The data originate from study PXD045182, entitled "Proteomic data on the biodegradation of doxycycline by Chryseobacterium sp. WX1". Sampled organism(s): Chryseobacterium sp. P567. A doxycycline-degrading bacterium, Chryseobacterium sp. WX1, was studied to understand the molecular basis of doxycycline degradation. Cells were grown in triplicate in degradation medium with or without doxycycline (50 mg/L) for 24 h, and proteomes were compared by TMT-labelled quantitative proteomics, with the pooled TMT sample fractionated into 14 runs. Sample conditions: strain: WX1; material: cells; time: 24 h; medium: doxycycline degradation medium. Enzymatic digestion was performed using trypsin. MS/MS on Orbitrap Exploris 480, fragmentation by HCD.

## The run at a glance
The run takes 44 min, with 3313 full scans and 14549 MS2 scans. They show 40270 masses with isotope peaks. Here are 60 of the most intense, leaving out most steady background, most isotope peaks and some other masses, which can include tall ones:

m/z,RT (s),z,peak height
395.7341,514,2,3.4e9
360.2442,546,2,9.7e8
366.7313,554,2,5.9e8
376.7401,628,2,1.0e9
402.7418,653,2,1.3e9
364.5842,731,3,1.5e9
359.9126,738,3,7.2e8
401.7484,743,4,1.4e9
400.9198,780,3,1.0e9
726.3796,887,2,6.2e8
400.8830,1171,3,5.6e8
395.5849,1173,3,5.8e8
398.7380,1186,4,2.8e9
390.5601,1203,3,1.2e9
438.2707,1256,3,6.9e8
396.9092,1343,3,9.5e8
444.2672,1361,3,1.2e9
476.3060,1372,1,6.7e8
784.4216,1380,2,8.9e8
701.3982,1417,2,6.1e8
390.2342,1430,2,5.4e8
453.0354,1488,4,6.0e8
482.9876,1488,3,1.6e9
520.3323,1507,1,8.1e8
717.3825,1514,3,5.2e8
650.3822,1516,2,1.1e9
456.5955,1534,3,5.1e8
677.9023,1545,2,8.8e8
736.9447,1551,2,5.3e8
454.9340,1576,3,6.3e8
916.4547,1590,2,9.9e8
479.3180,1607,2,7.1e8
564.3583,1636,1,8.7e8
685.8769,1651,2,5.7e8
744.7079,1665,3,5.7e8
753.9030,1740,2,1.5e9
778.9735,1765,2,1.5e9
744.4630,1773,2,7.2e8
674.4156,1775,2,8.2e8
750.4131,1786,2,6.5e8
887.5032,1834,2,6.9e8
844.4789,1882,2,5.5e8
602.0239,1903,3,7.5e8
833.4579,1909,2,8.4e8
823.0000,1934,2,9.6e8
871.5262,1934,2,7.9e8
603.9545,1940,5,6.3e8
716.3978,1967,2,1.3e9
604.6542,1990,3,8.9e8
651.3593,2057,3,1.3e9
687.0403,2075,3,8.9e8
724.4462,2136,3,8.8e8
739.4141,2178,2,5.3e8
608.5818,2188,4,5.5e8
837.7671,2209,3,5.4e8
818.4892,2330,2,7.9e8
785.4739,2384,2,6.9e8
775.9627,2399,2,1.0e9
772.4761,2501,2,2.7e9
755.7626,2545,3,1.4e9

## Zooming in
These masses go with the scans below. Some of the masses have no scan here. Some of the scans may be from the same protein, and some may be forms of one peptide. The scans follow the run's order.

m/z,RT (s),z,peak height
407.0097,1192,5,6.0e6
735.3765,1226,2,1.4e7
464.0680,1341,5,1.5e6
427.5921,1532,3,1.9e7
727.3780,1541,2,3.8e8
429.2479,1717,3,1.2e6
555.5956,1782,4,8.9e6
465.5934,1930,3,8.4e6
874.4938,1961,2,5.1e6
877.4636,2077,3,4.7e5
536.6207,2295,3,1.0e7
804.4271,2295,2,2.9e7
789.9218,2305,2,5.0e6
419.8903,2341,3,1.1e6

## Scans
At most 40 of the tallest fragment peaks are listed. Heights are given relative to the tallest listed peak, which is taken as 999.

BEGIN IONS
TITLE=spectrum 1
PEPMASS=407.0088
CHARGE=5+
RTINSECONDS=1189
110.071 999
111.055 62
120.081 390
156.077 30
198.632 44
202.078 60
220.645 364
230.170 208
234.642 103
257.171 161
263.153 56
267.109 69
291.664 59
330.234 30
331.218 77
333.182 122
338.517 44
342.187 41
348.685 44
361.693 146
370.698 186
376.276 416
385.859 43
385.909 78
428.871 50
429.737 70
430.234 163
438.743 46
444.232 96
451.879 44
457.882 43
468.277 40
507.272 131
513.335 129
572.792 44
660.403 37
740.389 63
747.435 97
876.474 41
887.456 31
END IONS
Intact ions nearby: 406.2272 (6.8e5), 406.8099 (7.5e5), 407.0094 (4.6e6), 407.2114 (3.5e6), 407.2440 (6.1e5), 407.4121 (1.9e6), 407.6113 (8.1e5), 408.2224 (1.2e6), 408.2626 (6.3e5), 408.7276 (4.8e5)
Peak annotations:
- 376.276: y1
- 513.335: y2
- 257.171: y2²⁺
- 660.403: y3
- 747.435: y4
- 876.474: y5
- 438.743: y5²⁺
- 507.272: y6²⁺
- 338.517: y6³⁺
- 572.792: y7²⁺
- 331.218: b1
- 468.277: b2
- 234.642: b2²⁺
- 263.153: b3²⁺
- 291.664: b4²⁺
- 342.187: b5²⁺
- 740.389: b6
- 370.698: b6²⁺
- 887.456: b7
- 444.232: b7²⁺
- 385.859: b9³⁺
- 428.871: b10³⁺
- 457.882: b11³⁺
- 429.737: y5-H2O²⁺
- 430.234: y5-NH3²⁺
- 333.182: b5-H2O²⁺
- 361.693: b6-H2O²⁺
- 267.109: HE internal
- 110.071: imm. H
- 120.081: imm. F
- 230.170: intact tag
Match: (tmt)-THGGTGFMHESFHK(tmt) (confidence 90%)
Protein: Glycoside hydrolase family 125 protein (EU348_17820, A0A411DRD1, Chryseobacterium indologenes)

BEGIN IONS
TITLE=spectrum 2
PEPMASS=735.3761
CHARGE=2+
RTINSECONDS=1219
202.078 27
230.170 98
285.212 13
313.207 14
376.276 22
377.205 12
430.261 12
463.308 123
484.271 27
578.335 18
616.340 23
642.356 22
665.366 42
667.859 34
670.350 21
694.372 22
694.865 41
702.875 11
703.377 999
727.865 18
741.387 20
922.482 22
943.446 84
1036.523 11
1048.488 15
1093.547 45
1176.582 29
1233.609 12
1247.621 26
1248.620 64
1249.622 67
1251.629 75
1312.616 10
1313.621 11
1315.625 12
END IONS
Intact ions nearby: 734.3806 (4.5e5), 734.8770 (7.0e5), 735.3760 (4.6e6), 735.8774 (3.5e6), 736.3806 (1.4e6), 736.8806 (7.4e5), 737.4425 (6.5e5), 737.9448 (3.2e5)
Peak annotations:
- 376.276: y1
- 463.308: y2
- 578.335: y3
- 665.366: y4
- 922.482: y6
- 1036.523: y7
- 1093.547: y8
- 377.205: b1
- 484.271: b3-CH4SO
- 670.350: b4-CH4SO
- 741.387: b5-CH4SO
- 943.446: b7-CH4SO
- 703.377: parent-CH4SO²⁺
- 230.170: intact tag
Match: (tmt)-M(ox)GNWASDSK(tmt) (confidence 90%)
Protein: a variant or close relative of Isocitrate dehydrogenase [NADP] (EG352_06005, A0AAD1DVL9, Chryseobacterium indologenes)

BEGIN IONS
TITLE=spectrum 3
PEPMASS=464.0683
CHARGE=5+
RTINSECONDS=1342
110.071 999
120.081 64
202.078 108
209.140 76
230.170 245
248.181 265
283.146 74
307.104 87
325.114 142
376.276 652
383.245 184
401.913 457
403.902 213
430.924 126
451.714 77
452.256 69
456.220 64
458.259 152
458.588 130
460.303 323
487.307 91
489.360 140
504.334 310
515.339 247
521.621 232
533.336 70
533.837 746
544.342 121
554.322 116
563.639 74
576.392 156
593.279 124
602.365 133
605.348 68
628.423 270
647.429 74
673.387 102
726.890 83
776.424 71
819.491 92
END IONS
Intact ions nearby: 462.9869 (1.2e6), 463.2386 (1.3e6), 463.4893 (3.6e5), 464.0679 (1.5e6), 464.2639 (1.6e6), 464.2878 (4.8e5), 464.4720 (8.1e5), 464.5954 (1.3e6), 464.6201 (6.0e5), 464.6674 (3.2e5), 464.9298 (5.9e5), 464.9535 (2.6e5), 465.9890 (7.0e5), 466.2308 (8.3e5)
Peak annotations:
- 376.276: y1
- 504.334: y2
- 605.348: y8²⁺
- 403.902: y8³⁺
- 726.890: y10²⁺
- 776.424: y11²⁺
- 563.639: y12³⁺
- 515.339: b3
- 628.423: b4
- 383.245: b5²⁺
- 554.322: b8²⁺
- 521.621: b12³⁺
- 487.307: y2-NH3
- 456.220: N(deam)SRP internal
- 110.071: imm. H
- 230.170: intact tag
Match: (tmt)-ATLIHVQN(deam)SRPDHIQK(tmt) (confidence 90%); alternatively (tmt)-ATLIHVQ(deam)NSRPDHIQK(tmt) (confidence 10%)
Protein: Amidohydrolase (EG352_02010, A0AAD1DU10, Chryseobacterium indologenes)

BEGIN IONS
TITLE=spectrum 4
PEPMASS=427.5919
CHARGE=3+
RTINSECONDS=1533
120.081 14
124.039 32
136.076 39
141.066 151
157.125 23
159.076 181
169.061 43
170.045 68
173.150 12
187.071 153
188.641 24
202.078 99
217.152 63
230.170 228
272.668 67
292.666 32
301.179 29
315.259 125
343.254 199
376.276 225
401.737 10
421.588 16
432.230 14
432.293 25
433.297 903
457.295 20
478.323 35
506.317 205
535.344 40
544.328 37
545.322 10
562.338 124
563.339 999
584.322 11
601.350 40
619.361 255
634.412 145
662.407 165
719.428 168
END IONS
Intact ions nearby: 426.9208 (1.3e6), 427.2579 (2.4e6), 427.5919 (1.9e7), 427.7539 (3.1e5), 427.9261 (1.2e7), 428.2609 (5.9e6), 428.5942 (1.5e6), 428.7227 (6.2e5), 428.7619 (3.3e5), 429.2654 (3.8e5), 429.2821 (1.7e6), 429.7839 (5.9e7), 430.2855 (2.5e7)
Peak annotations:
- 376.276: y1
- 188.641: y1²⁺
- 433.297: y2
- 217.152: y2²⁺
- 562.338: y3
- 619.361: y4
- 343.254: b1
- 506.317: b2
- 563.339: b3
- 662.407: b4
- 719.428: b5
- 544.328: y3-H2O
- 272.668: y3-H2O²⁺
- 601.350: y4-H2O
- 301.179: y4-H2O²⁺
- 315.259: a1
- 478.323: a2
- 535.344: a3
- 634.412: a4
- 421.588: parent-H2O³⁺
- 159.076: GE-CO internal
- 169.061: GE-H2O internal
- 187.071: GE internal
- 136.076: imm. Y
- 230.170: intact tag
Match: (tmt)-IYGVGEGK(tmt) (confidence 95%)
Protein: DNA helicase RecQ (recQ, A0A5R9PSX4, Chryseobacterium indologenes)

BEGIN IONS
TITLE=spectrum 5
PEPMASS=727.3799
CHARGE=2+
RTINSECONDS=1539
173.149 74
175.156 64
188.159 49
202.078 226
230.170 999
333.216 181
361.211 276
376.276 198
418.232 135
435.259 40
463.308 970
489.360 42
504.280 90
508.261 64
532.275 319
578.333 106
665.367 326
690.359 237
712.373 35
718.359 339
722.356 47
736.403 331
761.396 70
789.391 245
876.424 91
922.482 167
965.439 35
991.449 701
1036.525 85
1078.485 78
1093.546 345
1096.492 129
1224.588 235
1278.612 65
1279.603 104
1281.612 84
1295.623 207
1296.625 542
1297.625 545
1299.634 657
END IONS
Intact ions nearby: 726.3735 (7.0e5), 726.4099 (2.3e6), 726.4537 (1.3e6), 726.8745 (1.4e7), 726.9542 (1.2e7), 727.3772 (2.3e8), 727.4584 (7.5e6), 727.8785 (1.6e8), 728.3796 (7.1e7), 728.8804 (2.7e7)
Compared with scan 2, the neutral mass is about 15.99 Da lighter. Shared peaks include that scan's y1, y2, y3, y4, y6, y7 and y8. Shifted by that mass: scan 2's b1 to 361.211.
Peak annotations:
- 376.276: y1
- 463.308: y2
- 578.333: y3
- 665.367: y4
- 736.403: y5
- 922.482: y6
- 1036.525: y7
- 1093.546: y8
- 361.211: b1
- 418.232: b2
- 532.275: b3
- 718.359: b4
- 789.391: b5
- 876.424: b6
- 991.449: b7
- 1078.485: b8
- 333.216: a1
- 504.280: a3
- 690.359: a4
- 761.396: a5
- 230.170: intact tag
Match: (tmt)-MGNWASDSK(tmt) (confidence 99%)
Protein: a variant or close relative of Isocitrate dehydrogenase [NADP] (EG352_06005, A0AAD1DVL9, Chryseobacterium indologenes)

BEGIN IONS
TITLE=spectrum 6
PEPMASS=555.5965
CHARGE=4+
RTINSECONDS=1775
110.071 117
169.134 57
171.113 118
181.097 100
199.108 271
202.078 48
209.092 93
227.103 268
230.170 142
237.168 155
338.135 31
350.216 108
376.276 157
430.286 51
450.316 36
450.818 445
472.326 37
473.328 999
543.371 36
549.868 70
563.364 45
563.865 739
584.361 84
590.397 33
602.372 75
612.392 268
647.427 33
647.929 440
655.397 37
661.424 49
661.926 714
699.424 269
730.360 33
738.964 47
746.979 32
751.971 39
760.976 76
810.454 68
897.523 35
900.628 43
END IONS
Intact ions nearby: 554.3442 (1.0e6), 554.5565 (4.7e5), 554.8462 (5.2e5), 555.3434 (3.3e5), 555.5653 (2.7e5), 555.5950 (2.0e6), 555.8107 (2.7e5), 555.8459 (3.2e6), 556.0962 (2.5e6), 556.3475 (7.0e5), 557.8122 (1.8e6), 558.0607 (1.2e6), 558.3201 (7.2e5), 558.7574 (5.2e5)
Peak annotations:
- 376.276: y1
- 473.328: y2
- 237.168: y2²⁺
- 602.372: y3
- 699.424: y4
- 350.216: y4²⁺
- 897.523: y6
- 430.286: b2
- 543.371: b3
- 900.628: b4
- 450.818: b4²⁺
- 563.865: b6²⁺
- 612.392: b7²⁺
- 661.926: b8²⁺
- 760.976: b10²⁺
- 584.361: y3-H2O
- 751.971: b10-H2O²⁺
- 171.113: PT-CO internal
- 181.097: PT-H2O internal
- 199.108: PT internal
- 209.092: PE-H2O internal
- 227.103: PE internal
- 230.170: intact tag
Match: (tmt)-TVIK(tmt)PEPVPTPEPK(tmt) (confidence 99%)
Protein: Ferric siderophore ABC transporter substrate-binding protein (EU348_18870, A0A411DS07, Chryseobacterium indologenes)

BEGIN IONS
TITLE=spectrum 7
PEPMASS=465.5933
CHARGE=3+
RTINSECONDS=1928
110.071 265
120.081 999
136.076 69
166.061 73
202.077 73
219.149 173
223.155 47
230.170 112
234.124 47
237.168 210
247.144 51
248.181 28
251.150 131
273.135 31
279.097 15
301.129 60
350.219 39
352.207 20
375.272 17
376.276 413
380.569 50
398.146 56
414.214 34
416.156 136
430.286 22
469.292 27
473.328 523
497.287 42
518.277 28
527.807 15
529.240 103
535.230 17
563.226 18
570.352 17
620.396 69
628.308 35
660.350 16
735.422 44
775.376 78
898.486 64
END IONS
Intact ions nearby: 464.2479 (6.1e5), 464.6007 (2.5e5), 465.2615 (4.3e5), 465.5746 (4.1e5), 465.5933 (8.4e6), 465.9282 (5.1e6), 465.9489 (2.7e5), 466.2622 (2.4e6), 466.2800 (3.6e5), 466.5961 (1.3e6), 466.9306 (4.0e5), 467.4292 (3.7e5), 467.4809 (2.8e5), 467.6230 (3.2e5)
Peak annotations:
- 376.276: y1
- 473.328: y2
- 237.168: y2²⁺
- 620.396: y3
- 735.422: y4
- 898.486: y5
- 518.277: y6²⁺
- 247.144: b2
- 497.287: b4
- 660.350: b5
- 775.376: b6
- 219.149: a2
- 469.292: a4
- 223.155: IH-CO internal
- 251.150: IH internal
- 273.135: HY-CO internal
- 279.097: YD internal
- 301.129: HY internal
- 350.219: VIH internal
- 414.214: IHY internal
- 416.156: HYD internal
- 529.240: IHYD internal
- 563.226: HYDF internal
- 110.071: imm. H
- 120.081: imm. F
- 136.076: imm. Y
- 230.170: intact tag
Match: FVIHYDFPK(tmt) (confidence 99%)
Protein: DNA helicase RecQ (recQ, A0A5R9PSX4, Chryseobacterium indologenes)

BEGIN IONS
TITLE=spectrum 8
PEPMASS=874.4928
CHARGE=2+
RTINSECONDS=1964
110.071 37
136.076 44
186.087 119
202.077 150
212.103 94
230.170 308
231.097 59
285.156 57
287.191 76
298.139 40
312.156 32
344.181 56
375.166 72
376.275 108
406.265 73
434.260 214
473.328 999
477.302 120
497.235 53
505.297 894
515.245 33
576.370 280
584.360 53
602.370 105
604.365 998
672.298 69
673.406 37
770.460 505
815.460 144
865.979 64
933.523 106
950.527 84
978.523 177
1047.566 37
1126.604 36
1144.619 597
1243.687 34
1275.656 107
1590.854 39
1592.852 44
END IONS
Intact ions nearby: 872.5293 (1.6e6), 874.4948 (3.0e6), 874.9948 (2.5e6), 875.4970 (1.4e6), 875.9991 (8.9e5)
Peak annotations:
- 376.275: y1
- 473.328: y2
- 602.370: y3
- 673.406: y4
- 770.460: y5
- 933.523: y6
- 1047.566: y7
- 1144.619: y8
- 1243.687: y9
- 287.191: b1
- 434.260: b2
- 505.297: b3
- 604.365: b4
- 815.460: b6
- 978.523: b7
- 1275.656: b10
- 584.360: y3-H2O
- 1126.604: y8-H2O
- 406.265: a2
- 477.302: a3
- 576.370: a4
- 950.527: a7
- 865.979: parent-NH3²⁺
- 212.103: PN internal
- 298.139: PAE internal
- 375.166: PNY internal
- 672.298: PNYPAE internal
- 136.076: imm. Y
- 230.170: intact tag
Match: (tmt)-GFAVPNYPAEPK(tmt) (confidence 99%)
Protein: Isocitrate dehydrogenase [NADP] (EG352_06005, A0AAD1DVL9, Chryseobacterium indologenes)

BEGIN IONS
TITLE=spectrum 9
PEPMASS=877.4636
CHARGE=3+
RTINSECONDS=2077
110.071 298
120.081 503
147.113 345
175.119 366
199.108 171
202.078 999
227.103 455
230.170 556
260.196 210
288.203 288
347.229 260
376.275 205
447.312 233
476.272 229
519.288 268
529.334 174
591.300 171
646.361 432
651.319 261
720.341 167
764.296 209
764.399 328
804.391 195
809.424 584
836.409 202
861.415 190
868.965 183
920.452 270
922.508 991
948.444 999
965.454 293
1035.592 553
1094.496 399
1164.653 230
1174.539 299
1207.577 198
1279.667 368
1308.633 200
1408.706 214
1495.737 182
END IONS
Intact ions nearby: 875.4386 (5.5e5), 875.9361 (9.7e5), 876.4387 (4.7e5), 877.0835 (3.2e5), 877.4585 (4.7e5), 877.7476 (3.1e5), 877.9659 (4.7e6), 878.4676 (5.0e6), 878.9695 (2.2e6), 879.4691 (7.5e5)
Peak annotations: no ion series assigned
Match: unidentified

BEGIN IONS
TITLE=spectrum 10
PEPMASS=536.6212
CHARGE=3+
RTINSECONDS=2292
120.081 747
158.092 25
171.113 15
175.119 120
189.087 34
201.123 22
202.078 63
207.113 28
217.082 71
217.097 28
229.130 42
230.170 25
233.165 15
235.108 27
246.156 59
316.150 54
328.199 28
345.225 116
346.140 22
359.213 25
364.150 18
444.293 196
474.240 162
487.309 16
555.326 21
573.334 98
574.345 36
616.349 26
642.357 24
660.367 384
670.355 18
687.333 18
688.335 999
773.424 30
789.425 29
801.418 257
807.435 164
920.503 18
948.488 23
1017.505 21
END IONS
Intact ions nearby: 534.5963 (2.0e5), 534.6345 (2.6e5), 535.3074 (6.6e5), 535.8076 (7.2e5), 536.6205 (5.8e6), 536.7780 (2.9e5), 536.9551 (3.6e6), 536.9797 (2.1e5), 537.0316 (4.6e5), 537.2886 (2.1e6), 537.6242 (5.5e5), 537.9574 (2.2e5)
Peak annotations:
- 175.119: y1
- 246.156: y2
- 345.225: y3
- 444.293: y4
- 573.334: y5
- 660.367: y6
- 807.435: y7
- 359.213: b1
- 474.240: b2
- 688.335: b4
- 801.418: b5
- 948.488: b6
- 158.092: y1-NH3
- 229.130: y2-NH3
- 328.199: y3-NH3
- 555.326: y5-H2O
- 642.357: y6-H2O
- 789.425: y7-H2O
- 1017.505: b7-H2O
- 773.424: a5
- 171.113: VA internal
- 189.087: SE-CO internal
- 207.113: FS-CO internal
- 217.082: SE internal
- 217.097: FS-H2O internal
- 235.108: FS internal
- 316.150: SEV internal
- 346.140: FSE-H2O internal
- 364.150: FSE internal
- 120.081: imm. F
- 230.170: intact tag
Match: (tmt)-EDVDLFSEVVAR (confidence 99%)
Protein: Phenylacetate-coenzyme A ligase (EU348_20010, A0A411DSI5, Chryseobacterium indologenes)

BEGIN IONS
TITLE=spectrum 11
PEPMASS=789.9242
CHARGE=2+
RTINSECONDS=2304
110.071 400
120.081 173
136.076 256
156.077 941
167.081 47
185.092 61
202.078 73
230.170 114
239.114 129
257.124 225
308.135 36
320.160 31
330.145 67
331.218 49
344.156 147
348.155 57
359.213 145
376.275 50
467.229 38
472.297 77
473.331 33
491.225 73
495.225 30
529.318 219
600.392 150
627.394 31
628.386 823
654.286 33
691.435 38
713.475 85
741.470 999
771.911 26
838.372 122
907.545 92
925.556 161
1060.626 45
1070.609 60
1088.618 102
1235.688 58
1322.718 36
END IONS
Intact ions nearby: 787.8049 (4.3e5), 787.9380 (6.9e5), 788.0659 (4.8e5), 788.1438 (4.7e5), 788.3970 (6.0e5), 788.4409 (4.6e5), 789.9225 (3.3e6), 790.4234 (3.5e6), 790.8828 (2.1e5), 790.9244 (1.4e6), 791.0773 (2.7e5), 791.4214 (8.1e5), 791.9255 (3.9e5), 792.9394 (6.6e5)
Peak annotations:
- 156.077: y1
- 257.124: y2
- 344.156: y3
- 491.225: y4
- 654.286: y5
- 838.372: y7
- 359.213: b1
- 472.297: b2
- 529.318: b3
- 628.386: b4
- 741.470: b5
- 925.556: b7
- 1088.618: b8
- 1235.688: b9
- 1322.718: b10
- 239.114: y2-H2O
- 467.229: y8-H2O²⁺
- 907.545: b7-H2O
- 1070.609: b8-H2O
- 331.218: a1
- 600.392: a4
- 713.475: a5
- 1060.626: a8
- 167.081: PS-H2O internal
- 185.092: PS internal
- 330.145: PSY-H2O internal
- 348.155: PSY internal
- 495.225: PSYF internal
- 110.071: imm. H
- 120.081: imm. F
- 136.076: imm. Y
- 230.170: intact tag
Match: (tmt)-ELGVIPSYFSTH (confidence 99%)
Protein: Amidohydrolase (EG352_02010, A0AAD1DU10, Chryseobacterium indologenes)

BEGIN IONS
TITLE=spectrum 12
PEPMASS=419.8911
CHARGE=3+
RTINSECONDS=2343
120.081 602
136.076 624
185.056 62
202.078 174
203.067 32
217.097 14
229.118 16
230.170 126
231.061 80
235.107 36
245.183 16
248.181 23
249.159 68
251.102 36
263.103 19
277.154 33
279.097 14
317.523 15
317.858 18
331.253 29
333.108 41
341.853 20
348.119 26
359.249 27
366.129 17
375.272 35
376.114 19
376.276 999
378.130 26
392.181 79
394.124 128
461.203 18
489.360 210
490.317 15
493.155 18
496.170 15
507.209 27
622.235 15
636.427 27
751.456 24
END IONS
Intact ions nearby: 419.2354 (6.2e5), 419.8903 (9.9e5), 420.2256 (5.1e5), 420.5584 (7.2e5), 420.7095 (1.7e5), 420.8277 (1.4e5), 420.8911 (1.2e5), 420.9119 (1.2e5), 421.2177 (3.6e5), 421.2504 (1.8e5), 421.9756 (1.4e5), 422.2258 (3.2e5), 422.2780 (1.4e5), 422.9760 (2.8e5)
Peak annotations:
- 376.276: y1
- 489.360: y2
- 245.183: y2²⁺
- 636.427: y3
- 751.456: y4
- 231.061: b2
- 394.124: b3
- 507.209: b4
- 622.235: b5
- 359.249: y1-NH3
- 376.114: b3-H2O
- 203.067: a2
- 366.129: a3
- 229.118: LD internal
- 235.107: DF-CO internal
- 249.159: YL-CO internal
- 251.102: DY-CO internal
- 263.103: DF internal
- 277.154: YL internal
- 279.097: DY internal
- 392.181: DYL internal
- 120.081: imm. F
- 136.076: imm. Y
- 230.170: intact tag
Match: DDYLDFLK(tmt) (confidence 99%)
Protein: DNA helicase RecQ (recQ, A0A5R9PSX4, Chryseobacterium indologenes)

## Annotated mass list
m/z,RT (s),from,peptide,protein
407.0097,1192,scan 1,(tmt)-THGGTGFMHESFHK(tmt),Glycoside hydrolase family 125 protein (A0A411DRD1)
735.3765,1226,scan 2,(tmt)-M(ox)GNWASDSK(tmt),a variant or close relative of Isocitrate dehydrogenase [NADP] (A0AAD1DVL9)
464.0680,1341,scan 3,(tmt)-ATLIHVQN(deam)SRPDHIQK(tmt) (site uncertain),Amidohydrolase (A0AAD1DU10)
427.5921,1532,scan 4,(tmt)-IYGVGEGK(tmt),recQ
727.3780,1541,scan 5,(tmt)-MGNWASDSK(tmt),a variant or close relative of Isocitrate dehydrogenase [NADP] (A0AAD1DVL9)
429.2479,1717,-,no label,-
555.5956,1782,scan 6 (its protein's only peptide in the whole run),(tmt)-TVIK(tmt)PEPVPTPEPK(tmt),Ferric siderophore ABC transporter substrate-binding protein (A0A411DS07) (rests on one peptide)
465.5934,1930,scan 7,FVIHYDFPK(tmt),recQ
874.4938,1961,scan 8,(tmt)-GFAVPNYPAEPK(tmt),Isocitrate dehydrogenase [NADP] (A0AAD1DVL9)
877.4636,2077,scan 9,no label,-
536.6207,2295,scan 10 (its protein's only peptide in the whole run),(tmt)-EDVDLFSEVVAR,Phenylacetate-coenzyme A ligase (A0A411DSI5) (rests on one peptide)
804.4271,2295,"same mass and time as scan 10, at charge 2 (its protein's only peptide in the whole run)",(tmt)-EDVDLFSEVVAR,Phenylacetate-coenzyme A ligase (A0A411DSI5) (rests on one peptide)
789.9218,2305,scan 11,(tmt)-ELGVIPSYFSTH,Amidohydrolase (A0AAD1DU10)
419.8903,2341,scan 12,DDYLDFLK(tmt),recQ

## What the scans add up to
- Scans 2, 5 and 8: 2 peptides of Isocitrate dehydrogenase [NADP] (EG352_06005, A0AAD1DVL9, Chryseobacterium indologenes) or of its close relatives.
- Scans 3 and 11: 2 peptides of Amidohydrolase (EG352_02010, A0AAD1DU10, Chryseobacterium indologenes). These scans cover residues 405-420 and 423-434 of its 573 residues.
- Scans 4, 7 and 12: 3 peptides of DNA helicase RecQ (recQ, A0A5R9PSX4, Chryseobacterium indologenes). These scans cover residues 127-134, 305-313 and 588-595 of its 734 residues.